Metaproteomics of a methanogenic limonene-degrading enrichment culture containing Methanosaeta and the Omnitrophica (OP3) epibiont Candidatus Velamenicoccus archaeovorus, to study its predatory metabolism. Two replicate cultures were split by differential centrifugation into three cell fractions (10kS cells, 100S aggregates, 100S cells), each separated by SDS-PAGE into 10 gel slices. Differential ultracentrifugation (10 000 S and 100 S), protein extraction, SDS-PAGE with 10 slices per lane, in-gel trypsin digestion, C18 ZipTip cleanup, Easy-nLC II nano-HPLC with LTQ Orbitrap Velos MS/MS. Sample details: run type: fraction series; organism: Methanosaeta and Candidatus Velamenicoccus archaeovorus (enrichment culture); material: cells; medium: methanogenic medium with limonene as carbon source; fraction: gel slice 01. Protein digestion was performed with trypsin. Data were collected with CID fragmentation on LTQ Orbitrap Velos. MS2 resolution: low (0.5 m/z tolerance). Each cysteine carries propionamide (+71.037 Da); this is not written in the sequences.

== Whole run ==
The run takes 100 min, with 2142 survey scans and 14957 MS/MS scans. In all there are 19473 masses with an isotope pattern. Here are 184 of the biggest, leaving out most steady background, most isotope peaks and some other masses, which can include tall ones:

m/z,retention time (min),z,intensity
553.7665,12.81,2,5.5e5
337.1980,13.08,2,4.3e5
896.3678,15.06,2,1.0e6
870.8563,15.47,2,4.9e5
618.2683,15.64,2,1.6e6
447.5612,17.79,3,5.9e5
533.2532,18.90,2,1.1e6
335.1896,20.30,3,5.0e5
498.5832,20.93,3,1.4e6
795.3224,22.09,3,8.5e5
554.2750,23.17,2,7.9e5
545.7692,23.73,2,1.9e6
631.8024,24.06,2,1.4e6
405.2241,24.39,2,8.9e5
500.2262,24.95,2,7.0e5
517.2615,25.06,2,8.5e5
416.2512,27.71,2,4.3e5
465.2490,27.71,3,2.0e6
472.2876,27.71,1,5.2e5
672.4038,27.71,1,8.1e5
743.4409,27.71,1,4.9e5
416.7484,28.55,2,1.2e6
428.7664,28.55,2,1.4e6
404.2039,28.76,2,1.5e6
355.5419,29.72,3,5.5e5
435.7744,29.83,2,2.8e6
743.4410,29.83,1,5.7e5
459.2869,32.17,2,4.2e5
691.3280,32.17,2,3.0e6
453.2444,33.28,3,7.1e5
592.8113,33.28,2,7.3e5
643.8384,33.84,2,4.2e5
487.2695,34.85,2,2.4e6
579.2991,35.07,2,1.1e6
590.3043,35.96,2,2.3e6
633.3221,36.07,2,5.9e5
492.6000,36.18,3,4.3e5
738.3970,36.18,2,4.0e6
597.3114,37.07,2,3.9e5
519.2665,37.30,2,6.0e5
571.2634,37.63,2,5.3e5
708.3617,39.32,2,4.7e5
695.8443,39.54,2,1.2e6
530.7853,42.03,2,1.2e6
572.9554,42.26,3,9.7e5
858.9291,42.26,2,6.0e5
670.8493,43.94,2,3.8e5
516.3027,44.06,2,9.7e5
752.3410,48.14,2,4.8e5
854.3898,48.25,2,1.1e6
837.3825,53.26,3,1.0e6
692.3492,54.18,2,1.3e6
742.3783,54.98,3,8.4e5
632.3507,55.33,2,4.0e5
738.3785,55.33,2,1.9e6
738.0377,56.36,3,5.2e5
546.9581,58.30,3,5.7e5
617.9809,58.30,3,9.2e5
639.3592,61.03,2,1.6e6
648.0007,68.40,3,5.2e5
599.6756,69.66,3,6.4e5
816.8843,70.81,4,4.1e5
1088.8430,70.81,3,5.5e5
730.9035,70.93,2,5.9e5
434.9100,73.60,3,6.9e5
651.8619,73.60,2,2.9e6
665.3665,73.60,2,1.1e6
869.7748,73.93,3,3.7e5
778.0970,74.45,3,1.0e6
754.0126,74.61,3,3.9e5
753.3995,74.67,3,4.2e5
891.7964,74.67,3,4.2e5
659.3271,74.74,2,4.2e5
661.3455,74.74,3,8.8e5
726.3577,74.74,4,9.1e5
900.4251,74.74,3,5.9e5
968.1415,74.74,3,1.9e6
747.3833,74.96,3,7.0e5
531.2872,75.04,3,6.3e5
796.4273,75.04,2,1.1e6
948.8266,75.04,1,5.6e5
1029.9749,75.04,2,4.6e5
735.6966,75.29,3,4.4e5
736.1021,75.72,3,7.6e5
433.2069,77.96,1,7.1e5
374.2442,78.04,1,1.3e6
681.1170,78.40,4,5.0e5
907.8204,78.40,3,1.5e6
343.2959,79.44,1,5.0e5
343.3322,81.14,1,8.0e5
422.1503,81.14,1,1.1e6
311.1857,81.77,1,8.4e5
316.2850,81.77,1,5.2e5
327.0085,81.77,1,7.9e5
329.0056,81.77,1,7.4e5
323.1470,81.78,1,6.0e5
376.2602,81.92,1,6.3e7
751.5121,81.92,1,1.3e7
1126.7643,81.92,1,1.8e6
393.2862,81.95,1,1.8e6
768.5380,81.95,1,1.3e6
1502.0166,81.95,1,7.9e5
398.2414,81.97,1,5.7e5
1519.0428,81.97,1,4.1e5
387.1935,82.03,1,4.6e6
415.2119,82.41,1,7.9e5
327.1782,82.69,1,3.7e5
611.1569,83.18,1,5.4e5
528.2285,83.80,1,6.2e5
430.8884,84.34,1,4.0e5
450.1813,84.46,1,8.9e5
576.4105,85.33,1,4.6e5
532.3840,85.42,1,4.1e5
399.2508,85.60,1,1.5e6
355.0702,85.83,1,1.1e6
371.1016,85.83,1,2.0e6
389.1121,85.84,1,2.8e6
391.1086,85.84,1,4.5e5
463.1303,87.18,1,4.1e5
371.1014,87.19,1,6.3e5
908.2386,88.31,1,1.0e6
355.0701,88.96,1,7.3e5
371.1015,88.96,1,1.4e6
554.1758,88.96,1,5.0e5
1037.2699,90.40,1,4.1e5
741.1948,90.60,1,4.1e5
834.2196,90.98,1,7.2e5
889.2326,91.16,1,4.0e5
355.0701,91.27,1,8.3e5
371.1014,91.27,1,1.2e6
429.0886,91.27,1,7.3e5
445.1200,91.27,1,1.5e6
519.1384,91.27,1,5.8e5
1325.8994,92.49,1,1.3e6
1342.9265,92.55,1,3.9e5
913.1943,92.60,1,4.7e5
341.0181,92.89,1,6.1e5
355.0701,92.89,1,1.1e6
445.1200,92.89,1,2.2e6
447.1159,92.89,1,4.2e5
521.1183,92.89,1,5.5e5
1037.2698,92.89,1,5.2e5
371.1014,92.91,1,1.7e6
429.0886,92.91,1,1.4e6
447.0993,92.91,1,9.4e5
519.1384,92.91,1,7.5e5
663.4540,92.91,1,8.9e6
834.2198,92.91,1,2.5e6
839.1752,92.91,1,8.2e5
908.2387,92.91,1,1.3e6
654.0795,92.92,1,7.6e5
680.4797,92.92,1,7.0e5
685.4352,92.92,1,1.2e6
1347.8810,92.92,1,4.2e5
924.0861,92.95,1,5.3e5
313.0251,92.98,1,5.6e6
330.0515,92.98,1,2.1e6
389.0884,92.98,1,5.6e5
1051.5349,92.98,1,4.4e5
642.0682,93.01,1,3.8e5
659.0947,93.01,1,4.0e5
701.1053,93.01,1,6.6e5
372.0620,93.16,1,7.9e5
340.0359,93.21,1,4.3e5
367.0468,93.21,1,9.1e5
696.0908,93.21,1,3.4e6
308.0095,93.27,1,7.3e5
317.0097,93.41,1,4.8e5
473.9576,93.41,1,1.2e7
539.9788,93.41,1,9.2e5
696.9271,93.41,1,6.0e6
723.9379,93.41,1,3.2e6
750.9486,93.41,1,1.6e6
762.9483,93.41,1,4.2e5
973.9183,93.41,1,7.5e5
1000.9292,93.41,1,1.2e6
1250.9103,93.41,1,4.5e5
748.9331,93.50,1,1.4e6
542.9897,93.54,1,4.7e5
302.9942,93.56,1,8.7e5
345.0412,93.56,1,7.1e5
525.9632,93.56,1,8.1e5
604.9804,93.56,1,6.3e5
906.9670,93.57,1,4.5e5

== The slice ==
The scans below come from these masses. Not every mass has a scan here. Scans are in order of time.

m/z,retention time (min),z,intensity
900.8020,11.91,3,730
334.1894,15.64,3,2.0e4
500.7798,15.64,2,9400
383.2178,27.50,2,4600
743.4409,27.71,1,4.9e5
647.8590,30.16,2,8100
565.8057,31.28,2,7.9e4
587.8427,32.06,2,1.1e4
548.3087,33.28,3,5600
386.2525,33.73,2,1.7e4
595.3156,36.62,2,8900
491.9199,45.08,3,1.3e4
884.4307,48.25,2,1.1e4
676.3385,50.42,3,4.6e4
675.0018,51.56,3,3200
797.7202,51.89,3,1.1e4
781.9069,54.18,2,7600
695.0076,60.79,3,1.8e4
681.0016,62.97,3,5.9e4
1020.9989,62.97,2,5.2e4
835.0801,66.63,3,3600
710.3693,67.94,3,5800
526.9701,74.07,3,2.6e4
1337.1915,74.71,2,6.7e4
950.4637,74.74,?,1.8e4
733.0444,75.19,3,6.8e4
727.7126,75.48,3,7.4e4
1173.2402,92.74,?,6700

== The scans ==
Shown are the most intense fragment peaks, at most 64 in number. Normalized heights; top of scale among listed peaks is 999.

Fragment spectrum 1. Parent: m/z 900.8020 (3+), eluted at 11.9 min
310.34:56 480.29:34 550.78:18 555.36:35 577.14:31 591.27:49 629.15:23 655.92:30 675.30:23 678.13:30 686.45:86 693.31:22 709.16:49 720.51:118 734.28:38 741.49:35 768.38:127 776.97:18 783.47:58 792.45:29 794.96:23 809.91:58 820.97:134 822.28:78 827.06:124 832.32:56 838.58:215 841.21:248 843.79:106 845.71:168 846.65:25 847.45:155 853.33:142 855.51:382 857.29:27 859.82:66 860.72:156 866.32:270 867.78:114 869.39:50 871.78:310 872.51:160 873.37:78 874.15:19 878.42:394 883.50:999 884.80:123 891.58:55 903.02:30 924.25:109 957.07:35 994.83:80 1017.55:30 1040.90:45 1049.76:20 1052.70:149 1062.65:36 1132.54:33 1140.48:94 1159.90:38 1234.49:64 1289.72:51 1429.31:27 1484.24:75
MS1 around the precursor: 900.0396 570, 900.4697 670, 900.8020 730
ID: unknown

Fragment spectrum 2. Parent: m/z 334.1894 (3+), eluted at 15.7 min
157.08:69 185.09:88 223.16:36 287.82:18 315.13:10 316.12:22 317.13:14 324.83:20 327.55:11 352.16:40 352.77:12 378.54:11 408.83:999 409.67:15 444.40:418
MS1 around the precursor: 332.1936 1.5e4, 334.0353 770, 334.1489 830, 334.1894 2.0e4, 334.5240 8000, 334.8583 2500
ID: LALEENRR (0.99)
Explained peaks:
157.08 69 ?
185.09 88 b2
223.16 36 y3^2+
287.82 18 ?
315.13 10 ?
316.12 22 ?
317.13 14 ?
324.83 20 ?
327.55 11 ?
352.16 40 y5^2+
352.77 12 ?
378.54 11 ?
408.83 999 y6^2+
409.67 15 ?
444.40 418 y7^2+

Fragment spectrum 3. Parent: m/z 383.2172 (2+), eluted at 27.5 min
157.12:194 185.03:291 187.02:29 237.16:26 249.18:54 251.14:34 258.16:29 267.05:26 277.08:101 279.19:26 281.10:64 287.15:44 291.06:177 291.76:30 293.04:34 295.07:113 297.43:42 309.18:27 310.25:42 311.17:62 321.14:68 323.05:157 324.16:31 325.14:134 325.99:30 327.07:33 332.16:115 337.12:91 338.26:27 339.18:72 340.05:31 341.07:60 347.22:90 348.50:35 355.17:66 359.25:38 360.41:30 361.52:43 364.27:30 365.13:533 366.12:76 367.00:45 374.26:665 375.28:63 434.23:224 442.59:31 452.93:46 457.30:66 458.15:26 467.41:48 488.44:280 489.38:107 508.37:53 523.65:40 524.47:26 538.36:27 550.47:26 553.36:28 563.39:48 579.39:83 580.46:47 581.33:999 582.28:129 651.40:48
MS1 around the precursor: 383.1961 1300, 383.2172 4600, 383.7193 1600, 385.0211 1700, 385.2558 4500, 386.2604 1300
ID: not identified

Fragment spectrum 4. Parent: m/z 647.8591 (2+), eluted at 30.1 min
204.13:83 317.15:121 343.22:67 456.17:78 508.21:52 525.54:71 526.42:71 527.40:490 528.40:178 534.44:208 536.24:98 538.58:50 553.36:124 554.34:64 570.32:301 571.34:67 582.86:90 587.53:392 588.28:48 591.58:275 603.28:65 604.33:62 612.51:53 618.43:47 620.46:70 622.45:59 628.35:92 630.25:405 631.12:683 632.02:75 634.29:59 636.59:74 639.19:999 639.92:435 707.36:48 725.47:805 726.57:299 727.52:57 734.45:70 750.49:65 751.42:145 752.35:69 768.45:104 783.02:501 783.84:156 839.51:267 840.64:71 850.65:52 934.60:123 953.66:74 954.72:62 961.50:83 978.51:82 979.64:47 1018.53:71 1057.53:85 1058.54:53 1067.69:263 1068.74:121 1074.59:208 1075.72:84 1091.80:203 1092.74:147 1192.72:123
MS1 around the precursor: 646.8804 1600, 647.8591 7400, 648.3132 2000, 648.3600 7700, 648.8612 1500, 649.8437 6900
ID: INNNNPTPLLGK (0.99)
Explained peaks:
204.13 83 y2
317.15 121 y3
343.22 67 ?
456.17 78 b4
508.21 52 ?
525.54 71 ?
526.42 71 ?
527.40 490 y5
528.40 178 y5 13C
534.44 208 y10^2+
536.24 98 ?
538.58 50 ?
553.36 124 b5-17
554.34 64 ?
570.32 301 b5
571.34 67 b5 13C
582.86 90 ?
587.53 392 ?
588.28 48 ?
591.58 275 y11^2+
603.28 65 ?
604.33 62 ?
612.51 53 ?
618.43 47 ?
620.46 70 ?
622.45 59 ?
628.35 92 y6
630.25 405 ?
631.12 683 ?
632.02 75 ?
634.29 59 ?
636.59 74 ?
639.19 999 p-18^2+
639.92 435 ?
707.36 48 ?
725.47 805 y7
726.57 299 y7 13C
727.52 57 ?
734.45 70 ?
750.49 65 b7-18
751.42 145 b7-17
752.35 69 b7-17 13C
768.45 104 b7
783.02 501 ?
783.84 156 ?
839.51 267 y8
840.64 71 y8 13C
850.65 52 ?
934.60 123 ?
953.66 74 y9
954.72 62 ?
961.50 83 b9-17
978.51 82 b9
979.64 47 b9 13C
1018.53 71 ?
1057.53 85 ?
1058.54 53 ?
1067.69 263 y10
1068.74 121 y10 13C
1074.59 208 b10-17
1075.72 84 b10-17 13C
1091.80 203 ?
1092.74 147 ?
1192.72 123 ?

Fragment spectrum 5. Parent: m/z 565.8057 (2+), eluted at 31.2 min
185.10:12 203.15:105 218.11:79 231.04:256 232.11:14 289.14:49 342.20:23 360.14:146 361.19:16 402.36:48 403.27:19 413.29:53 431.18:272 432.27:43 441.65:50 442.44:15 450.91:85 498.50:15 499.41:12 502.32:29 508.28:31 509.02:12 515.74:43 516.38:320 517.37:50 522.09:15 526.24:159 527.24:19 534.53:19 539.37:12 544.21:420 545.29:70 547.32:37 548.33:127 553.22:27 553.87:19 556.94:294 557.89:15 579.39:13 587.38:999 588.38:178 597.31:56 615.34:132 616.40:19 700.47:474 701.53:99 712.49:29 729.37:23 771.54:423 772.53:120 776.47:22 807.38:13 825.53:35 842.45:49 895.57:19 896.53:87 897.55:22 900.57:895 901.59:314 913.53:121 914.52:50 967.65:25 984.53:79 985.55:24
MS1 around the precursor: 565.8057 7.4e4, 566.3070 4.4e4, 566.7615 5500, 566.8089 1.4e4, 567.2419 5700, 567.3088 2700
ID: TEEAIANLAAK (0.99)
Explained peaks:
185.10 12 ?
203.15 105 a2
218.11 79 y2
231.04 256 b2
232.11 14 ?
289.14 49 y3
342.20 23 b3-18
360.14 146 b3
361.19 16 b3 13C
402.36 48 y4
403.27 19 ?
413.29 53 b4-18
431.18 272 b4
432.27 43 b4 13C
441.65 50 ?
442.44 15 ?
450.91 85 y9^2+
498.50 15 ?
499.41 12 ?
502.32 29 ?
508.28 31 ?
509.02 12 ?
515.74 43 ?
516.38 320 y5
517.37 50 y5 13C
522.09 15 ?
526.24 159 b5-18
527.24 19 b5-18 13C
534.53 19 ?
539.37 12 ?
544.21 420 b5
545.29 70 b5 13C
547.32 37 ?
548.33 127 ?
553.22 27 ?
553.87 19 ?
556.94 294 p-18^2+
557.89 15 ?
579.39 13 ?
587.38 999 y6
588.38 178 y6 13C
597.31 56 b6-18
615.34 132 b6
616.40 19 b6 13C
700.47 474 y7
701.53 99 y7 13C
712.49 29 b7-17
729.37 23 b7
771.54 423 y8
772.53 120 y8 13C
776.47 22 ?
807.38 13 ?
825.53 35 b8-17
842.45 49 b8
895.57 19 ?
896.53 87 b9-17
897.55 22 b9-17 13C
900.57 895 y9
901.59 314 y9 13C
913.53 121 b9
914.52 50 b9 13C
967.65 25 b10-17
984.53 79 b10
985.55 24 b10 13C

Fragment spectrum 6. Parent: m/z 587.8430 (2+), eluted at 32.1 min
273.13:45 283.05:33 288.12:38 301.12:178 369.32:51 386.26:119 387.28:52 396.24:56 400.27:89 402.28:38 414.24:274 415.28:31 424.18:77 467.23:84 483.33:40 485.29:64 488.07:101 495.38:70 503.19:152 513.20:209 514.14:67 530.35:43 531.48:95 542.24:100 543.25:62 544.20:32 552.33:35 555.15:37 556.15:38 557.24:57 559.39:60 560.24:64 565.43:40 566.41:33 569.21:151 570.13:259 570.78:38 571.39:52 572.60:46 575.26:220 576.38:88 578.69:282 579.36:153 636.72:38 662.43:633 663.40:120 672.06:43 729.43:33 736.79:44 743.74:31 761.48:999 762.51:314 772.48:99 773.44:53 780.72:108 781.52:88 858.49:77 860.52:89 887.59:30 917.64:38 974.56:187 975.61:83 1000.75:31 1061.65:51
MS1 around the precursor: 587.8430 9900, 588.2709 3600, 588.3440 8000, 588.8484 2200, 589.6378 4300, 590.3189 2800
ID: ISGGVVSSTVIR (0.99)
Explained peaks:
273.13 45 ?
283.05 33 ?
288.12 38 y2
301.12 178 ?
369.32 51 y3-18
386.26 119 a5
387.28 52 y3
396.24 56 b5-18
400.27 89 ?
402.28 38 ?
414.24 274 b5
415.28 31 b5 13C
424.18 77 ?
467.23 84 ?
483.33 40 ?
485.29 64 a6
488.07 101 y10^2+
495.38 70 b6-18
503.19 152 ?
513.20 209 b6
514.14 67 b6 13C
530.35 43 ?
531.48 95 y11^2+
542.24 100 ?
543.25 62 ?
544.20 32 ?
552.33 35 ?
555.15 37 ?
556.15 38 ?
557.24 57 y5-18
559.39 60 ?
560.24 64 ?
565.43 40 ?
566.41 33 ?
569.21 151 ?
570.13 259 ?
570.78 38 ?
571.39 52 ?
572.60 46 ?
575.26 220 y5
576.38 88 y5 13C
578.69 282 p-18^2+
579.36 153 ?
636.72 38 ?
662.43 633 y6
663.40 120 y6 13C
672.06 43 ?
729.43 33 ?
736.79 44 ?
743.74 31 ?
761.48 999 y7
762.51 314 y7 13C
772.48 99 ?
773.44 53 ?
780.72 108 ?
781.52 88 ?
858.49 77 ?
860.52 89 y8
887.59 30 b10
917.64 38 y9
974.56 187 y10
975.61 83 y10 13C
1000.75 31 ?
1061.65 51 y11

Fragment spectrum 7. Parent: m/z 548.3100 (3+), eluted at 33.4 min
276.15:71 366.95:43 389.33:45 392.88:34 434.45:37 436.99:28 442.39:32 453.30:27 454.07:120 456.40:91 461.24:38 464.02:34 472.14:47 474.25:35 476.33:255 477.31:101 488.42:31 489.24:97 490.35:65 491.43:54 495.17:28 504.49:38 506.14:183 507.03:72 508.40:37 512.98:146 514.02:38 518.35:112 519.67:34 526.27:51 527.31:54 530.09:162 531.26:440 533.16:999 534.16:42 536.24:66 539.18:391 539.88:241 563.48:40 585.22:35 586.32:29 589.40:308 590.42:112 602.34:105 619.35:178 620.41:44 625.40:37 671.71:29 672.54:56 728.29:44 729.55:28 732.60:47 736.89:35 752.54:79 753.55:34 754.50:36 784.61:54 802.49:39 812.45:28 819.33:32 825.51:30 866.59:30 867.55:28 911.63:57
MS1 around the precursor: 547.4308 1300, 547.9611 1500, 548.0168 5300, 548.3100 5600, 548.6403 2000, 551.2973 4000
ID: VAAGREDIVITGSGGIK (0.70)
Explained peaks:
276.15 71 ?
366.95 43 ?
389.33 45 ?
392.88 34 ?
434.45 37 ?
436.99 28 ?
442.39 32 ?
453.30 27 ?
454.07 120 ?
456.40 91 b9^2+
461.24 38 y5
464.02 34 ?
472.14 47 ?
474.25 35 ?
476.33 255 ?
477.31 101 ?
488.42 31 ?
489.24 97 ?
490.35 65 ?
491.43 54 ?
495.17 28 ?
504.49 38 ?
506.14 183 ?
507.03 72 ?
508.40 37 ?
512.98 146 b10^2+
514.02 38 ?
518.35 112 y6
519.67 34 ?
526.27 51 ?
527.31 54 ?
530.09 162 ?
531.26 440 ?
533.16 999 ?
534.16 42 ?
536.24 66 ?
539.18 391 ?
539.88 241 ?
563.48 40 ?
585.22 35 ?
586.32 29 ?
589.40 308 ?
590.42 112 ?
602.34 105 y7-17
619.35 178 y7
620.41 44 y7 13C
625.40 37 ?
671.71 29 ?
672.54 56 ?
728.29 44 ?
729.55 28 ?
732.60 47 y8
736.89 35 ?
752.54 79 ?
753.55 34 ?
754.50 36 ?
784.61 54 ?
802.49 39 ?
812.45 28 b8
819.33 32 ?
825.51 30 ?
866.59 30 ?
867.55 28 ?
911.63 57 b9

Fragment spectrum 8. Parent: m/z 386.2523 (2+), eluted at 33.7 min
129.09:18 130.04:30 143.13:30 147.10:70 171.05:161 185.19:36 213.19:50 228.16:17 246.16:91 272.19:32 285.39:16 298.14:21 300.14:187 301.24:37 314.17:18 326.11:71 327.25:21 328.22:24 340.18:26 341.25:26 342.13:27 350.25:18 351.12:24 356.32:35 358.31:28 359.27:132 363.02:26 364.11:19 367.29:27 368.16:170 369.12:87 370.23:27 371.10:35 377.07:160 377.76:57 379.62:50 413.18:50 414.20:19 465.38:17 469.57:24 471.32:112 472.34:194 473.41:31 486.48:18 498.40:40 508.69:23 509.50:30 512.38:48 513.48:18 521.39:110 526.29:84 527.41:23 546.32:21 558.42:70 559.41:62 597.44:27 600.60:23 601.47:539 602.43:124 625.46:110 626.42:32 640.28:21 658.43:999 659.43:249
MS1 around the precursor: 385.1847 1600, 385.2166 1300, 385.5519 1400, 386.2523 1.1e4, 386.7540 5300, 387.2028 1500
ID: LGEILVK (0.98)
Explained peaks:
129.09 18 ?
130.04 30 y1-17
143.13 30 a2
147.10 70 y1
171.05 161 b2
185.19 36 ?
213.19 50 ?
228.16 17 ?
246.16 91 y2
272.19 32 a3
285.39 16 ?
298.14 21 ?
300.14 187 b3
301.24 37 ?
314.17 18 ?
326.11 71 ?
327.25 21 ?
328.22 24 ?
340.18 26 ?
341.25 26 ?
342.13 27 ?
350.25 18 ?
351.12 24 ?
356.32 35 ?
358.31 28 ?
359.27 132 y3
363.02 26 ?
364.11 19 ?
367.29 27 ?
368.16 170 ?
369.12 87 ?
370.23 27 ?
371.10 35 ?
377.07 160 p-18^2+
377.76 57 ?
379.62 50 ?
413.18 50 b4
414.20 19 b4 13C
465.38 17 ?
469.57 24 ?
471.32 112 ?
472.34 194 y4
473.41 31 y4 13C
486.48 18 ?
498.40 40 ?
508.69 23 ?
509.50 30 ?
512.38 48 ?
513.48 18 ?
521.39 110 ?
526.29 84 b5
527.41 23 b5 13C
546.32 21 ?
558.42 70 ?
559.41 62 ?
597.44 27 ?
600.60 23 ?
601.47 539 y5
602.43 124 y5 13C
625.46 110 b6
626.42 32 b6 13C
640.28 21 ?
658.43 999 y6
659.43 249 y6 13C

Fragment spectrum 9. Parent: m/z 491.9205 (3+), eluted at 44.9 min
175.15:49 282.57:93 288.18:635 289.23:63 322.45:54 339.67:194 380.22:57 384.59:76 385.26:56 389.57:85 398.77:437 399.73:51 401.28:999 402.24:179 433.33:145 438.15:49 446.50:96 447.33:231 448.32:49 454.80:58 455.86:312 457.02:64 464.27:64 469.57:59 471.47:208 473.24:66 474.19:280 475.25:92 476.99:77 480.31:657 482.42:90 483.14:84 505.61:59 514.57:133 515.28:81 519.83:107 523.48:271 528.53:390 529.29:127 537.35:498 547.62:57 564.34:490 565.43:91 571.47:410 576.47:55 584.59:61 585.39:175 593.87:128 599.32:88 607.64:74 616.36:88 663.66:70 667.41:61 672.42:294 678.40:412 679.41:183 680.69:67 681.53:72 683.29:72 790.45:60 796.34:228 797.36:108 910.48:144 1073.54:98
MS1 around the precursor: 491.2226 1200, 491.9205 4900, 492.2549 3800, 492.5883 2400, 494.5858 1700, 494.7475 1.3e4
ID: IEHWTENYILR (0.99)
Explained peaks:
175.15 49 y1
282.57 93 ?
288.18 635 y2
289.23 63 ?
322.45 54 ?
339.67 194 y5^2+
380.22 57 b3
384.59 76 ?
385.26 56 ?
389.57 85 ?
398.77 437 b6^2+
399.73 51 ?
401.28 999 y3
402.24 179 y3 13C
433.33 145 ?
438.15 49 ?
446.50 96 ?
447.33 231 ?
448.32 49 ?
454.80 58 y7^2+
455.86 312 b7^2+
457.02 64 ?
464.27 64 ?
469.57 59 ?
471.47 208 ?
473.24 66 ?
474.19 280 ?
475.25 92 ?
476.99 77 ?
480.31 657 ?
482.42 90 ?
483.14 84 ?
505.61 59 ?
514.57 133 ?
515.28 81 ?
519.83 107 ?
523.48 271 ?
528.53 390 ?
529.29 127 ?
537.35 498 b8^2+
547.62 57 ?
564.34 490 y4
565.43 91 y4 13C
571.47 410 ?
576.47 55 ?
584.59 61 ?
585.39 175 ?
593.87 128 b9^2+
599.32 88 ?
607.64 74 ?
616.36 88 y9^2+
663.66 70 ?
667.41 61 b5
672.42 294 ?
678.40 412 y5
679.41 183 y5 13C
680.69 67 ?
681.53 72 ?
683.29 72 ?
790.45 60 y6-17
796.34 228 b6
797.36 108 b6 13C
910.48 144 b7
1073.54 98 b8

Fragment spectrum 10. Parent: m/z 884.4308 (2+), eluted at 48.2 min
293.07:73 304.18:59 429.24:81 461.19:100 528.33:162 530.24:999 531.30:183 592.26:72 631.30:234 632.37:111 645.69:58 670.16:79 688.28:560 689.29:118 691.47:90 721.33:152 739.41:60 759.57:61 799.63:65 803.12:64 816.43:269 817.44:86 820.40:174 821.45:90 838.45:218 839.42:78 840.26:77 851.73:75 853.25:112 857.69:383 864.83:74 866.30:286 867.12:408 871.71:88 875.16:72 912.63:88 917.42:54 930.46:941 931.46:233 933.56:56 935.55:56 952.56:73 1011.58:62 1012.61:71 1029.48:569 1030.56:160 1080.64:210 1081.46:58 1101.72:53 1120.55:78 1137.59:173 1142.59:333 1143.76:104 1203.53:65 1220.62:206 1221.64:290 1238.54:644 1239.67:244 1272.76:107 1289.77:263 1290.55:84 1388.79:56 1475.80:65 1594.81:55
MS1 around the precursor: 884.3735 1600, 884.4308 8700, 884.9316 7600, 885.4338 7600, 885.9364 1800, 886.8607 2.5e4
ID: YESVFLVNQGTPEER (0.99)
Explained peaks:
293.07 73 b2
304.18 59 y2
429.24 81 ?
461.19 100 b4-18
528.33 162 ?
530.24 999 y4
531.30 183 y4 13C
592.26 72 ?
631.30 234 y5
632.37 111 y5 13C
645.69 58 ?
670.16 79 ?
688.28 560 y6
689.29 118 y6 13C
691.47 90 ?
721.33 152 b6-18
739.41 60 b6
759.57 61 ?
799.63 65 ?
803.12 64 y14^2+
816.43 269 y7
817.44 86 y7 13C
820.40 174 b7-18
821.45 90 b7-18 13C
838.45 218 b7
839.42 78 b7 13C
840.26 77 ?
851.73 75 ?
853.25 112 ?
857.69 383 ?
864.83 74 ?
866.30 286 ?
867.12 408 ?
871.71 88 ?
875.16 72 ?
912.63 88 ?
917.42 54 ?
930.46 941 y8
931.46 233 y8 13C
933.56 56 ?
935.55 56 b8-17
952.56 73 b8
1011.58 62 y9-18
1012.61 71 y9-17
1029.48 569 y9
1030.56 160 y9 13C
1080.64 210 b9
1081.46 58 b9 13C
1101.72 53 ?
1120.55 78 b10-17
1137.59 173 b10
1142.59 333 y10
1143.76 104 y10 13C
1203.53 65 ?
1220.62 206 b11-18
1221.64 290 b11-17
1238.54 644 b11
1239.67 244 b11 13C
1272.76 107 ?
1289.77 263 y11
1290.55 84 ?
1388.79 56 y12
1475.80 65 y13
1594.81 55 ?

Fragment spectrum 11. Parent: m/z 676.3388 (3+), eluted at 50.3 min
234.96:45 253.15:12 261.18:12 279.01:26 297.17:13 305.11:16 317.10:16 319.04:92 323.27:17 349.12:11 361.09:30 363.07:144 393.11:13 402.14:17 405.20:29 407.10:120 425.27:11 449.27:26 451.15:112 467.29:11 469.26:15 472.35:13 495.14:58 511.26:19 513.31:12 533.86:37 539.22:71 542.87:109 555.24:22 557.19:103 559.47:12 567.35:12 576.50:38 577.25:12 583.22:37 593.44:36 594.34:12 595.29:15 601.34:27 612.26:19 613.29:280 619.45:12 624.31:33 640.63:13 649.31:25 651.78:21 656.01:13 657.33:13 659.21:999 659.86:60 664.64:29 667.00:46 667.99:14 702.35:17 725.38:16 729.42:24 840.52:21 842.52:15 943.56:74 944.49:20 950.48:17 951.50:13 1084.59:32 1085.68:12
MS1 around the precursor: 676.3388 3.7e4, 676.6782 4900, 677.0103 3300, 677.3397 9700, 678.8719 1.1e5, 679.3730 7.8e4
ID: IKAADTEITPFDTGSFASR (0.90)
Explained peaks:
234.96 45 ?
253.15 12 ?
261.18 12 ?
279.01 26 ?
297.17 13 ?
305.11 16 ?
317.10 16 ?
319.04 92 ?
323.27 17 ?
349.12 11 ?
361.09 30 ?
363.07 144 y7^2+
393.11 13 ?
402.14 17 ?
405.20 29 ?
407.10 120 ?
425.27 11 ?
449.27 26 ?
451.15 112 ?
467.29 11 ?
469.26 15 ?
472.35 13 ?
495.14 58 ?
511.26 19 ?
513.31 12 ?
533.86 37 y10-18^2+
539.22 71 ?
542.87 109 y10^2+
555.24 22 ?
557.19 103 ?
559.47 12 ?
567.35 12 ?
576.50 38 ?
577.25 12 ?
583.22 37 ?
593.44 36 y11^2+
594.34 12 ?
595.29 15 ?
601.34 27 ?
612.26 19 ?
613.29 280 ?
619.45 12 ?
624.31 33 y6
640.63 13 ?
649.31 25 ?
651.78 21 b12^2+
656.01 13 ?
657.33 13 ?
659.21 999 ?
659.86 60 ?
664.64 29 ?
667.00 46 ?
667.99 14 ?
702.35 17 ?
725.38 16 ?
729.42 24 b7
840.52 21 y8
842.52 15 ?
943.56 74 b9
944.49 20 b9 13C
950.48 17 ?
951.50 13 ?
1084.59 32 y10
1085.68 12 y10 13C

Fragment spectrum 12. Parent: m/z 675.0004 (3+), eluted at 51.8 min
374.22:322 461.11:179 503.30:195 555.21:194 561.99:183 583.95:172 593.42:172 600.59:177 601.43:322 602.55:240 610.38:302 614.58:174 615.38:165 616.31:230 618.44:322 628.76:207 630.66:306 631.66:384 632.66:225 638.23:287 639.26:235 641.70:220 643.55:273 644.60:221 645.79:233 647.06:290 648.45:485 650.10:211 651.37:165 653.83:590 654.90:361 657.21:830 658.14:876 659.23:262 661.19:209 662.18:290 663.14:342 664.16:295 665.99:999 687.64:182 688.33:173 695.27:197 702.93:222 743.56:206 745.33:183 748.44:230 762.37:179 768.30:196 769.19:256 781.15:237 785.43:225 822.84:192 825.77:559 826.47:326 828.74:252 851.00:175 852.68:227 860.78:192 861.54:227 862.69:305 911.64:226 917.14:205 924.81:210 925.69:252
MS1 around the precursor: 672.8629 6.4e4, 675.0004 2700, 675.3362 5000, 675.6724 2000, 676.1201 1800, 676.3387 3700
ID: LSVYGLQNEAEAM(+15.99)NLAGAR (0.90)
Explained peaks:
374.22 322 y4
461.11 179 ?
503.30 195 ?
555.21 194 ?
561.99 183 ?
583.95 172 ?
593.42 172 ?
600.59 177 ?
601.43 322 y6
602.55 240 ?
610.38 302 ?
614.58 174 ?
615.38 165 ?
616.31 230 ?
618.44 322 ?
628.76 207 ?
630.66 306 ?
631.66 384 y12^2+
632.66 225 ?
638.23 287 ?
639.26 235 ?
641.70 220 ?
643.55 273 ?
644.60 221 ?
645.79 233 ?
647.06 290 ?
648.45 485 ?
650.10 211 ?
651.37 165 ?
653.83 590 ?
654.90 361 ?
657.21 830 ?
658.14 876 ?
659.23 262 ?
661.19 209 ?
662.18 290 ?
663.14 342 ?
664.16 295 ?
665.99 999 ?
687.64 182 ?
688.33 173 ?
695.27 197 ?
702.93 222 ?
743.56 206 ?
745.33 183 ?
748.44 230 y7
762.37 179 ?
768.30 196 ?
769.19 256 b14^2+
781.15 237 y15^2+
785.43 225 ?
822.84 192 ?
825.77 559 b15^2+
826.47 326 ?
828.74 252 ?
851.00 175 ?
852.68 227 ?
860.78 192 ?
861.54 227 ?
862.69 305 y16^2+
911.64 226 ?
917.14 205 ?
924.81 210 ?
925.69 252 ?

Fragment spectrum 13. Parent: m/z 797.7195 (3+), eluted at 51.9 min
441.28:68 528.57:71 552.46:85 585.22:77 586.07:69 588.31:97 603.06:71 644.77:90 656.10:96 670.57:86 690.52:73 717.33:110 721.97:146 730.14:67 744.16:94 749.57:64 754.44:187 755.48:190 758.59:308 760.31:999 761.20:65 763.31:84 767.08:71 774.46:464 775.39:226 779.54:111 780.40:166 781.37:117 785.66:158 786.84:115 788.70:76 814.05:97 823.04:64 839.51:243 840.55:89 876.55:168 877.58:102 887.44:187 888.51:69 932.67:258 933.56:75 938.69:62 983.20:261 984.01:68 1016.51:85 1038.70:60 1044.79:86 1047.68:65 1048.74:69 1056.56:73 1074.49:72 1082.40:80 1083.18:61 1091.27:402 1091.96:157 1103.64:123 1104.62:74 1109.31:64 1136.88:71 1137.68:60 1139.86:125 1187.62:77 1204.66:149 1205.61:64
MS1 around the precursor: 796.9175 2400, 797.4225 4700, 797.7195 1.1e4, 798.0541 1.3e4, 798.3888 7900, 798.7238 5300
ID: IPSETGYQPTLTSEIGEFHER (0.99)
Explained peaks:
441.28 68 y3
528.57 71 ?
552.46 85 y9^2+
585.22 77 ?
586.07 69 ?
588.31 97 y4
603.06 71 ?
644.77 90 b12^2+
656.10 96 y17^3+
670.57 86 ?
690.52 73 ?
717.33 110 y5
721.97 146 ?
730.14 67 ?
744.16 94 b14-18^2+
749.57 64 ?
754.44 187 ?
755.48 190 ?
758.59 308 y13^2+
760.31 999 y20^3+
761.20 65 ?
763.31 84 ?
767.08 71 ?
774.46 464 y6
775.39 226 y6 13C
779.54 111 ?
780.40 166 ?
781.37 117 ?
785.66 158 ?
786.84 115 ?
788.70 76 ?
814.05 97 ?
823.04 64 ?
839.51 243 ?
840.55 89 ?
876.55 168 b8
877.58 102 b8 13C
887.44 187 y7
888.51 69 y7 13C
932.67 258 y16^2+
933.56 75 ?
938.69 62 ?
983.20 261 y17^2+
984.01 68 ?
1016.51 85 y8
1038.70 60 ?
1044.79 86 b19^2+
1047.68 65 y18^2+
1048.74 69 ?
1056.56 73 b10-18
1074.49 72 b10
1082.40 80 ?
1083.18 61 ?
1091.27 402 y19^2+
1091.96 157 ?
1103.64 123 y9
1104.62 74 y9 13C
1109.31 64 b20^2+
1136.88 71 ?
1137.68 60 ?
1139.86 125 y20^2+
1187.62 77 ?
1204.66 149 y10
1205.61 64 y10 13C

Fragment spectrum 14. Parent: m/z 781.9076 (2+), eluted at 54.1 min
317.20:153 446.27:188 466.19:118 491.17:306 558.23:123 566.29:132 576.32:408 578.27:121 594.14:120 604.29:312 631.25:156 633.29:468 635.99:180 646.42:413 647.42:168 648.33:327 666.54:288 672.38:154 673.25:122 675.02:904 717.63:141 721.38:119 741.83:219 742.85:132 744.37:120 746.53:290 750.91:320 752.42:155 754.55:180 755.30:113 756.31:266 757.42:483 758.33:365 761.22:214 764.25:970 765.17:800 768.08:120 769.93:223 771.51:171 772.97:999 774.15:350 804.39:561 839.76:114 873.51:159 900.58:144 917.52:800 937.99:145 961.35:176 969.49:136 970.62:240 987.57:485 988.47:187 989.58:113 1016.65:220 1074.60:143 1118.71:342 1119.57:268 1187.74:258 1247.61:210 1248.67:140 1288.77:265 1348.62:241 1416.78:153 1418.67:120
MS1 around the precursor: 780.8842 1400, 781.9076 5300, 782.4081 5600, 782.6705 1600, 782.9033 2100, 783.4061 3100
ID: TLTEMNVQSLEGLK (0.99)
Explained peaks:
317.20 153 y3
446.27 188 y4
466.19 118 ?
491.17 306 ?
558.23 123 b5-18
566.29 132 ?
576.32 408 b5
578.27 121 ?
594.14 120 ?
604.29 312 ?
631.25 156 ?
633.29 468 ?
635.99 180 ?
646.42 413 y6
647.42 168 y6 13C
648.33 327 ?
666.54 288 ?
672.38 154 b6-18
673.25 122 ?
675.02 904 y12^2+
717.63 141 ?
721.38 119 ?
741.83 219 ?
742.85 132 ?
744.37 120 ?
746.53 290 ?
750.91 320 ?
752.42 155 ?
754.55 180 ?
755.30 113 ?
756.31 266 ?
757.42 483 y7-17
758.33 365 ?
761.22 214 ?
764.25 970 ?
765.17 800 ?
768.08 120 ?
769.93 223 ?
771.51 171 b7-18
772.97 999 p-18^2+
774.15 350 ?
804.39 561 ?
839.76 114 ?
873.51 159 y8
900.58 144 ?
917.52 800 b8
937.99 145 ?
961.35 176 ?
969.49 136 ?
970.62 240 ?
987.57 485 y9
988.47 187 y9 13C
989.58 113 ?
1016.65 220 ?
1074.60 143 ?
1118.71 342 y10
1119.57 268 y10 13C
1187.74 258 ?
1247.61 210 y11
1248.67 140 y11 13C
1288.77 265 ?
1348.62 241 y12
1416.78 153 b13
1418.67 120 ?

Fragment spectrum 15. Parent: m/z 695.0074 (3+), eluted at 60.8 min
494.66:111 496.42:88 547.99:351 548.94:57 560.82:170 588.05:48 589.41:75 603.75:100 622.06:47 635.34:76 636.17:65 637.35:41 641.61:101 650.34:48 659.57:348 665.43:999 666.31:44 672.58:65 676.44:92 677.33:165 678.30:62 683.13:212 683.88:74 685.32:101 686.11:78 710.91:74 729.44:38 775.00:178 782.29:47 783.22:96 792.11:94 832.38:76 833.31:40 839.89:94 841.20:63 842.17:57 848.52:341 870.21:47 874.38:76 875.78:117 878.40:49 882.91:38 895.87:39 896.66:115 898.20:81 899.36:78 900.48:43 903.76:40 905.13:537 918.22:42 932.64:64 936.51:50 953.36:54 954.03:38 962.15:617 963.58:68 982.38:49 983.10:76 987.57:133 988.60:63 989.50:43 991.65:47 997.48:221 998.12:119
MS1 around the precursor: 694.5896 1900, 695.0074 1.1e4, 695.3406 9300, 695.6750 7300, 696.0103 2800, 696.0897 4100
ID: none found

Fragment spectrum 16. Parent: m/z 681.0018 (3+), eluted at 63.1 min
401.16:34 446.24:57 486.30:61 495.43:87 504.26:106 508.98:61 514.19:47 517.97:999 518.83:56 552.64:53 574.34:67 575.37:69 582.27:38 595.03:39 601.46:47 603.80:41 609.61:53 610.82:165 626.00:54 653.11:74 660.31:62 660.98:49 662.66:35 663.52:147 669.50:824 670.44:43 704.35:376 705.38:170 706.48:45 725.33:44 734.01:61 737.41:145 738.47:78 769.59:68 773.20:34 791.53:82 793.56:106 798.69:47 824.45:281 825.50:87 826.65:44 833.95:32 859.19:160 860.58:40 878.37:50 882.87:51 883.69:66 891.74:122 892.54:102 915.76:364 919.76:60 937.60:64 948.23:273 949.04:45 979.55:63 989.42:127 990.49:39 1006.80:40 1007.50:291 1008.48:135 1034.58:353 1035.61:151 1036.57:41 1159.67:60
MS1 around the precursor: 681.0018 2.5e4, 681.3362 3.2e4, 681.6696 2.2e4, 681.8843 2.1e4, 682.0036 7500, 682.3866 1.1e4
ID: FEVQAESSEPLSYQWLK (0.99)
Explained peaks:
401.16 34 ?
446.24 57 y3
486.30 61 b4-18
495.43 87 b9-18^2+
504.26 106 b4 or b9^2+
508.98 61 ?
514.19 47 ?
517.97 999 y8^2+
518.83 56 ?
552.64 53 ?
574.34 67 y4
575.37 69 b5
582.27 38 ?
595.03 39 ?
601.46 47 ?
603.80 41 ?
609.61 53 ?
610.82 165 ?
626.00 54 y10^2+
653.11 74 ?
660.31 62 ?
660.98 49 ?
662.66 35 ?
663.52 147 ?
669.50 824 y11^2+
670.44 43 ?
704.35 376 b6
705.38 170 b6 13C
706.48 45 ?
725.33 44 ?
734.01 61 y12^2+
737.41 145 y5
738.47 78 y5 13C
769.59 68 y13^2+
773.20 34 ?
791.53 82 ?
793.56 106 ?
798.69 47 ?
824.45 281 y6
825.50 87 y6 13C
826.65 44 ?
833.95 32 ?
859.19 160 ?
860.58 40 ?
878.37 50 b8
882.87 51 ?
883.69 66 ?
891.74 122 b15^2+
892.54 102 ?
915.76 364 ?
919.76 60 ?
937.60 64 y7
948.23 273 b16^2+
949.04 45 ?
979.55 63 ?
989.42 127 b9-18
990.49 39 b9-18 13C
1006.80 40 ?
1007.50 291 b9
1008.48 135 b9 13C
1034.58 353 y8
1035.61 151 y8 13C
1036.57 41 ?
1159.67 60 ?

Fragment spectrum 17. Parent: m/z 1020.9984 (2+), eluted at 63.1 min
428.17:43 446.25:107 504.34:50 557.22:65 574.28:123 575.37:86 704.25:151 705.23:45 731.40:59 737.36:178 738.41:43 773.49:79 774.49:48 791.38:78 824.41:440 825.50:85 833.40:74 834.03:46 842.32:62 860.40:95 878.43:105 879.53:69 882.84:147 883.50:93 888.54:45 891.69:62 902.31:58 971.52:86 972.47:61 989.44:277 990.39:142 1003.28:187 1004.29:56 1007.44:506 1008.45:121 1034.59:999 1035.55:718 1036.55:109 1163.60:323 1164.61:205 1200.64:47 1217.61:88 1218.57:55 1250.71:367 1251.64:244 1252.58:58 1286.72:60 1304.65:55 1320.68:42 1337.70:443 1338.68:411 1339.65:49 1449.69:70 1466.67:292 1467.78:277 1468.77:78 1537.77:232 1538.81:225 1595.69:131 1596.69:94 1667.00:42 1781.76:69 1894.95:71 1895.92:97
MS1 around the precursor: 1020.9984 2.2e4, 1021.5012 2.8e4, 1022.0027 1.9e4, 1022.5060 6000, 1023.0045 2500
The same neutral mass as scan 16, at another charge and at about the same time. Recurring here: that scan's b6, b8, b9, y3, y4, y5, y6 and y8.
ID: FEVQAESSEPLSYQWLK (0.99)
Explained peaks:
428.17 43 y3-18
446.25 107 y3
504.34 50 b4
557.22 65 b5-18
574.28 123 y4
575.37 86 ?
704.25 151 b6
705.23 45 b6 13C
731.40 59 ?
737.36 178 y5
738.41 43 y5 13C
773.49 79 ?
774.49 48 ?
791.38 78 b7
824.41 440 y6
825.50 85 y6 13C
833.40 74 y14^2+
834.03 46 ?
842.32 62 ?
860.40 95 b8-18
878.43 105 b8
879.53 69 b8 13C
882.84 147 y15^2+
883.50 93 ?
888.54 45 ?
891.69 62 ?
902.31 58 ?
971.52 86 ?
972.47 61 ?
989.44 277 b9-18
990.39 142 ?
1003.28 187 ?
1004.29 56 ?
1007.44 506 b9
1008.45 121 b9 13C
1034.59 999 y8
1035.55 718 y8 13C
1036.55 109 ?
1163.60 323 y9
1164.61 205 y9 13C
1200.64 47 b11-17
1217.61 88 b11
1218.57 55 b11 13C
1250.71 367 y10
1251.64 244 y10 13C
1252.58 58 ?
1286.72 60 b12-18
1304.65 55 b12
1320.68 42 y11-17
1337.70 443 y11
1338.68 411 y11 13C
1339.65 49 ?
1449.69 70 ?
1466.67 292 y12
1467.78 277 y12 13C
1468.77 78 ?
1537.77 232 y13
1538.81 225 y13 13C
1595.69 131 b14
1596.69 94 b14 13C
1667.00 42 ?
1781.76 69 b15
1894.95 71 b16
1895.92 97 b16 13C

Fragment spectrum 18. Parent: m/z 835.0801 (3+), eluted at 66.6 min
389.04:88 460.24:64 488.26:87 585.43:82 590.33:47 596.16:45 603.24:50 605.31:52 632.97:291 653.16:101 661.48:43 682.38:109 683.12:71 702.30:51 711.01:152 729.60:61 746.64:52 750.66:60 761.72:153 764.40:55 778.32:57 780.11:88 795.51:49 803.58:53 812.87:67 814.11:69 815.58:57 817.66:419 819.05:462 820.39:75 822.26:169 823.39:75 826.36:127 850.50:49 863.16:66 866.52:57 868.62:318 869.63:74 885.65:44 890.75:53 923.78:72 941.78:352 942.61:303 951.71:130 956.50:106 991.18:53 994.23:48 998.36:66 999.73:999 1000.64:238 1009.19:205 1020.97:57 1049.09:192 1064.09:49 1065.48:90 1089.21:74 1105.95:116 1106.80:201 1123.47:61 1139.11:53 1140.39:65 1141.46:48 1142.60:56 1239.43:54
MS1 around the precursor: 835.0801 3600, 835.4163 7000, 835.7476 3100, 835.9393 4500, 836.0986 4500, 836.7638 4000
ID: EYNVDFVDTGVPHAVIEVSDVAK (0.99)
Explained peaks:
389.04 88 b3-18
460.24 64 ?
488.26 87 b4-18
585.43 82 ?
590.33 47 ?
596.16 45 ?
603.24 50 b5-18
605.31 52 ?
632.97 291 y12^2+
653.16 101 ?
661.48 43 ?
682.38 109 y13^2+
683.12 71 ?
702.30 51 ?
711.01 152 y14^2+
729.60 61 ?
746.64 52 ?
750.66 60 ?
761.72 153 y15^2+
764.40 55 ?
778.32 57 ?
780.11 88 ?
795.51 49 ?
803.58 53 ?
812.87 67 ?
814.11 69 ?
815.58 57 ?
817.66 419 ?
819.05 462 y16^2+
820.39 75 ?
822.26 169 b15^2+
823.39 75 ?
826.36 127 ?
850.50 49 ?
863.16 66 ?
866.52 57 ?
868.62 318 y17^2+
869.63 74 ?
885.65 44 ?
890.75 53 ?
923.78 72 ?
941.78 352 y18^2+
942.61 303 ?
951.71 130 ?
956.50 106 ?
991.18 53 ?
994.23 48 ?
998.36 66 ?
999.73 999 y19^2+
1000.64 238 ?
1009.19 205 ?
1020.97 57 ?
1049.09 192 y20^2+
1064.09 49 ?
1065.48 90 b9-18
1089.21 74 ?
1105.95 116 y21^2+
1106.80 201 ?
1123.47 61 b10-17
1139.11 53 ?
1140.39 65 b10
1141.46 48 b10 13C
1142.60 56 ?
1239.43 54 b11

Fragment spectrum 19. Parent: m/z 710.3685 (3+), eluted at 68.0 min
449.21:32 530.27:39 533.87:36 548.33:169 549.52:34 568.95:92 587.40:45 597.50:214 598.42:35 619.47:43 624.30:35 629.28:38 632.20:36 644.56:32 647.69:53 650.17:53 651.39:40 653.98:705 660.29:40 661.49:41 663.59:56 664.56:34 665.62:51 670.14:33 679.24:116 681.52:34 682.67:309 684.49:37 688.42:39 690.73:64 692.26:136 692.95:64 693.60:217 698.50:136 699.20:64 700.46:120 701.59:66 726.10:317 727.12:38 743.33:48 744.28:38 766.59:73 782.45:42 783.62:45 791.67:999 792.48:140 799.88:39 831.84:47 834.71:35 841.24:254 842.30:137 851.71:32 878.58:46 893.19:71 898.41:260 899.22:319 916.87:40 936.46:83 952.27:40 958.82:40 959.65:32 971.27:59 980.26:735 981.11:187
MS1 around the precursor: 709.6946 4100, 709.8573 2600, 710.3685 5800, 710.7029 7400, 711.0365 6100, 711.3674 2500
ID: GLYDVMSGIGAHEVIIETPK (0.99)
Explained peaks:
449.21 32 b4
530.27 39 b5-18
533.87 36 ?
548.33 169 b5
549.52 34 b5 13C
568.95 92 y10^2+
587.40 45 y5
597.50 214 y11^2+
598.42 35 ?
619.47 43 ?
624.30 35 ?
629.28 38 ?
632.20 36 ?
644.56 32 ?
647.69 53 ?
650.17 53 ?
651.39 40 ?
653.98 705 y12^2+
660.29 40 ?
661.49 41 ?
663.59 56 ?
664.56 34 ?
665.62 51 ?
670.14 33 ?
679.24 116 b6
681.52 34 ?
682.67 309 y13^2+
684.49 37 ?
688.42 39 ?
690.73 64 ?
692.26 136 ?
692.95 64 ?
693.60 217 ?
698.50 136 ?
699.20 64 ?
700.46 120 y6
701.59 66 y6 13C
726.10 317 y14^2+
727.12 38 ?
743.33 48 ?
744.28 38 ?
766.59 73 ?
782.45 42 ?
783.62 45 ?
791.67 999 y15^2+
792.48 140 ?
799.88 39 ?
831.84 47 ?
834.71 35 ?
841.24 254 y16^2+
842.30 137 ?
851.71 32 ?
878.58 46 ?
893.19 71 ?
898.41 260 y17^2+
899.22 319 ?
916.87 40 ?
936.46 83 b9
952.27 40 ?
958.82 40 ?
959.65 32 ?
971.27 59 ?
980.26 735 y18^2+
981.11 187 ?

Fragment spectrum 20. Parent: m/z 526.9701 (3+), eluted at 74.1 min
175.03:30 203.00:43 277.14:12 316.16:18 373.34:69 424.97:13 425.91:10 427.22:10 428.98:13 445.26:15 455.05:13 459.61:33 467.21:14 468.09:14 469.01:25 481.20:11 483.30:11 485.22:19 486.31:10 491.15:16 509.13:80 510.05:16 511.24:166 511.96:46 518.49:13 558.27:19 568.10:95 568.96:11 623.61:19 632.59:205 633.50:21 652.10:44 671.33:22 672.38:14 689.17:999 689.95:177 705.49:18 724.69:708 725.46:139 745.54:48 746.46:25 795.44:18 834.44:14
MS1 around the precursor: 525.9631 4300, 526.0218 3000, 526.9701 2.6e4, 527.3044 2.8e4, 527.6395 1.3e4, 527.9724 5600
ID: MALELFEPFIIKK (0.99)
Explained peaks:
175.03 30 a2
203.00 43 b2
277.14 12 ?
316.16 18 ?
373.34 69 y6^2+
424.97 13 ?
425.91 10 ?
427.22 10 ?
428.98 13 ?
445.26 15 ?
455.05 13 ?
459.61 33 y11^3+
467.21 14 ?
468.09 14 ?
469.01 25 ?
481.20 11 ?
483.30 11 ?
485.22 19 ?
486.31 10 ?
491.15 16 ?
509.13 80 ?
510.05 16 ?
511.24 166 y8^2+
511.96 46 ?
518.49 13 ?
558.27 19 ?
568.10 95 y9^2+
568.96 11 ?
623.61 19 ?
632.59 205 y10^2+
633.50 21 ?
652.10 44 ?
671.33 22 ?
672.38 14 ?
689.17 999 y11^2+
689.95 177 ?
705.49 18 ?
724.69 708 y12^2+
725.46 139 ?
745.54 48 y6
746.46 25 y6 13C
795.44 18 ?
834.44 14 b7

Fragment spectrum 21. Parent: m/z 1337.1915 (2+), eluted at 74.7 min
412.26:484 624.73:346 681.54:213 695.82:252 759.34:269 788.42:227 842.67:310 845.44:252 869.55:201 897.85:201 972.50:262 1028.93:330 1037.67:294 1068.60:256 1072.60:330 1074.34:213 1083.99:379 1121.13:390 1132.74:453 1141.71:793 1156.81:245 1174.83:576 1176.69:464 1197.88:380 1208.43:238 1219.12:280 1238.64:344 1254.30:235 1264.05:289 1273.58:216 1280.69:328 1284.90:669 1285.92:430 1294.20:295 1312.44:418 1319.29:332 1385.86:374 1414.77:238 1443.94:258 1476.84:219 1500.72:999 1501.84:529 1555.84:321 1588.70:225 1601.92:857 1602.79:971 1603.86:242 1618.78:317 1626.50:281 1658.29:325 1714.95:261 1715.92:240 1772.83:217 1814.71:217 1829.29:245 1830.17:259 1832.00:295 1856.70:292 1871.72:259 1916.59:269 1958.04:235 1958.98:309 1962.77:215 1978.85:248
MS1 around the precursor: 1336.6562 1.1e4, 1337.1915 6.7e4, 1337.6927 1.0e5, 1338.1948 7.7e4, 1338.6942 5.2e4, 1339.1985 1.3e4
ID: IYDPLNENITDTSNQLFAIVPAPK (0.99)
Explained peaks:
412.26 484 y4
624.73 346 y6
681.54 213 ?
695.82 252 ?
759.34 269 ?
788.42 227 ?
842.67 310 y8
845.44 252 b7
869.55 201 ?
897.85 201 ?
972.50 262 ?
1028.93 330 ?
1037.67 294 ?
1068.60 256 ?
1072.60 330 b9
1074.34 213 ?
1083.99 379 ?
1121.13 390 ?
1132.74 453 ?
1141.71 793 y21^2+
1156.81 245 b10-17
1174.83 576 ?
1176.69 464 ?
1197.88 380 y11
1208.43 238 ?
1219.12 280 ?
1238.64 344 ?
1254.30 235 ?
1264.05 289 ?
1273.58 216 ?
1280.69 328 y23^2+
1284.90 669 y12
1285.92 430 y12 13C
1294.20 295 ?
1312.44 418 ?
1319.29 332 ?
1385.86 374 y13
1414.77 238 ?
1443.94 258 ?
1476.84 219 b13
1500.72 999 y14
1501.84 529 y14 13C
1555.84 321 ?
1588.70 225 ?
1601.92 857 y15
1602.79 971 y15 13C
1603.86 242 ?
1618.78 317 ?
1626.50 281 ?
1658.29 325 ?
1714.95 261 y16
1715.92 240 y16 13C
1772.83 217 ?
1814.71 217 ?
1829.29 245 y17
1830.17 259 y17 13C
1832.00 295 b16
1856.70 292 ?
1871.72 259 ?
1916.59 269 ?
1958.04 235 y18
1958.98 309 y18 13C
1962.77 215 ?
1978.85 248 b17

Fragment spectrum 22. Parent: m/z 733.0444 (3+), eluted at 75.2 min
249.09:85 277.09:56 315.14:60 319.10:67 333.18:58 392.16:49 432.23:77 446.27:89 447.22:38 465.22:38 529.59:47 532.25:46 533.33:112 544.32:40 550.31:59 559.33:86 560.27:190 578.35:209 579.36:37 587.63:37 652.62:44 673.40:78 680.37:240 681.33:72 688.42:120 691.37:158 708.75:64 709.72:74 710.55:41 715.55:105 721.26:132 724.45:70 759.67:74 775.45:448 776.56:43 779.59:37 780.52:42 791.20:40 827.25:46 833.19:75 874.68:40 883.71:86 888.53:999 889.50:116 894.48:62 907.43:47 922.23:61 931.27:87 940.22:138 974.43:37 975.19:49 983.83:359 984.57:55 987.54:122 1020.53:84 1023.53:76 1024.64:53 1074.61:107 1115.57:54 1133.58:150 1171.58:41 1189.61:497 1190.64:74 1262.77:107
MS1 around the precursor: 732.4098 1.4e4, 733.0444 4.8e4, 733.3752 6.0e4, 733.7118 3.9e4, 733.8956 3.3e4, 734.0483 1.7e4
ID: ELEKPFLM(+15.99)AVEDVFTISGR (0.90)
Explained peaks:
249.09 85 ?
277.09 56 ?
315.14 60 ?
319.10 67 y3
333.18 58 ?
392.16 49 ?
432.23 77 y4
446.27 89 ?
447.22 38 ?
465.22 38 ?
529.59 47 ?
532.25 46 ?
533.33 112 y5
544.32 40 ?
550.31 59 ?
559.33 86 ?
560.27 190 ?
578.35 209 ?
579.36 37 ?
587.63 37 ?
652.62 44 ?
673.40 78 ?
680.37 240 y6
681.33 72 y6 13C
688.42 120 ?
691.37 158 ?
708.75 64 ?
709.72 74 ?
710.55 41 ?
715.55 105 ?
721.26 132 ?
724.45 70 ?
759.67 74 b13^2+
775.45 448 ?
776.56 43 ?
779.59 37 y7
780.52 42 ?
791.20 40 ?
827.25 46 ?
833.19 75 b14^2+
874.68 40 ?
883.71 86 b15^2+
888.53 999 ?
889.50 116 ?
894.48 62 y8
907.43 47 ?
922.23 61 ?
931.27 87 b16-18^2+
940.22 138 b16^2+
974.43 37 ?
975.19 49 ?
983.83 359 b17^2+
984.57 55 ?
987.54 122 b8-17
1020.53 84 ?
1023.53 76 y9
1024.64 53 y9 13C
1074.61 107 ?
1115.57 54 ?
1133.58 150 ?
1171.58 41 ?
1189.61 497 ?
1190.64 74 ?
1262.77 107 ?

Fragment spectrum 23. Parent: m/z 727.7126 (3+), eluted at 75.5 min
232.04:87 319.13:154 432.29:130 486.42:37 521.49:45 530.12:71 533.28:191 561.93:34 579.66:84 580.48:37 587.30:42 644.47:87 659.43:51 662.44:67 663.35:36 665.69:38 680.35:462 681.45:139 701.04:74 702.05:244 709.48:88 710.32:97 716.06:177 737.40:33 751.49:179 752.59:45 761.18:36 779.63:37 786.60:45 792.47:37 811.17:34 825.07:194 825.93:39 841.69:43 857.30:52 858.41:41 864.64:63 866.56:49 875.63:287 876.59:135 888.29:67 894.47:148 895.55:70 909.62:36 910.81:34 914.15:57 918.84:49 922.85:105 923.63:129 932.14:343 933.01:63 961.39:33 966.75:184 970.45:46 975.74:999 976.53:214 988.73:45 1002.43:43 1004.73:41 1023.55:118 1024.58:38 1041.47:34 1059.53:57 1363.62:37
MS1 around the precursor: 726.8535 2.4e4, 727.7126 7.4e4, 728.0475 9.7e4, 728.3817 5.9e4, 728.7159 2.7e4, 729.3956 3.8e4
Compared with scan 22, this peptide measures about 16.00 Da lighter. The peaks in common include that scan's y3, y4, y5, y6, y8 and y9. Shifted by that mass, divided by the ion's charge: scan 22's b13^2+ to 751.49, b14^2+ to 825.07, b15^2+ to 875.63, b16^2+ to 932.14, b17^2+ to 975.74.
ID: ELEKPFLMAVEDVFTISGR (0.99)
Explained peaks:
232.04 87 y2
319.13 154 y3
432.29 130 y4
486.42 37 ?
521.49 45 ?
530.12 71 ?
533.28 191 y5
561.93 34 y10^2+
579.66 84 b10^2+
580.48 37 ?
587.30 42 ?
644.47 87 b11^2+
659.43 51 ?
662.44 67 ?
663.35 36 ?
665.69 38 ?
680.35 462 y6
681.45 139 y6 13C
701.04 74 ?
702.05 244 b12^2+
709.48 88 ?
710.32 97 y13-18^2+
716.06 177 ?
737.40 33 ?
751.49 179 b13^2+
752.59 45 ?
761.18 36 ?
779.63 37 ?
786.60 45 ?
792.47 37 ?
811.17 34 ?
825.07 194 b14^2+
825.93 39 ?
841.69 43 ?
857.30 52 ?
858.41 41 ?
864.64 63 ?
866.56 49 b15-18^2+
875.63 287 b15^2+
876.59 135 ?
888.29 67 ?
894.47 148 y8
895.55 70 y8 13C
909.62 36 ?
910.81 34 ?
914.15 57 ?
918.84 49 ?
922.85 105 ?
923.63 129 ?
932.14 343 b16^2+
933.01 63 ?
961.39 33 ?
966.75 184 b17-18^2+
970.45 46 ?
975.74 999 b17^2+
976.53 214 ?
988.73 45 ?
1002.43 43 ?
1004.73 41 ?
1023.55 118 y9
1024.58 38 y9 13C
1041.47 34 ?
1059.53 57 b9
1363.62 37 ?

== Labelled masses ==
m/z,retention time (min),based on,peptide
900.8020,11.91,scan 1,unassigned
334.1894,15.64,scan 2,LALEENRR
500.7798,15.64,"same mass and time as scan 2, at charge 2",LALEENRR
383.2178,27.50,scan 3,unassigned
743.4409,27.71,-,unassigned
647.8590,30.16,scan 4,INNNNPTPLLGK
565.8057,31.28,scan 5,TEEAIANLAAK
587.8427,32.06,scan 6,ISGGVVSSTVIR
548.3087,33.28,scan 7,VAAGREDIVITGSGGIK (uncertain)
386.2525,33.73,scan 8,LGEILVK
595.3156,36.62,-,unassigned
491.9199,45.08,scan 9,IEHWTENYILR
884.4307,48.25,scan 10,YESVFLVNQGTPEER
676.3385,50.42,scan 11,IKAADTEITPFDTGSFASR
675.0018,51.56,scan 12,LSVYGLQNEAEAM(+15.99)NLAGAR
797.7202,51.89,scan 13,IPSETGYQPTLTSEIGEFHER
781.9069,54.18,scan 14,TLTEMNVQSLEGLK
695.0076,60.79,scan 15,unassigned
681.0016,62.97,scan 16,FEVQAESSEPLSYQWLK
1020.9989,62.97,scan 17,FEVQAESSEPLSYQWLK
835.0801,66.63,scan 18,EYNVDFVDTGVPHAVIEVSDVAK
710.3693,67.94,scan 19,GLYDVMSGIGAHEVIIETPK
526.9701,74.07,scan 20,MALELFEPFIIKK
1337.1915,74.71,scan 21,IYDPLNENITDTSNQLFAIVPAPK
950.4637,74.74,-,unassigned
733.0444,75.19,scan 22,ELEKPFLM(+15.99)AVEDVFTISGR
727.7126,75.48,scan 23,ELEKPFLMAVEDVFTISGR
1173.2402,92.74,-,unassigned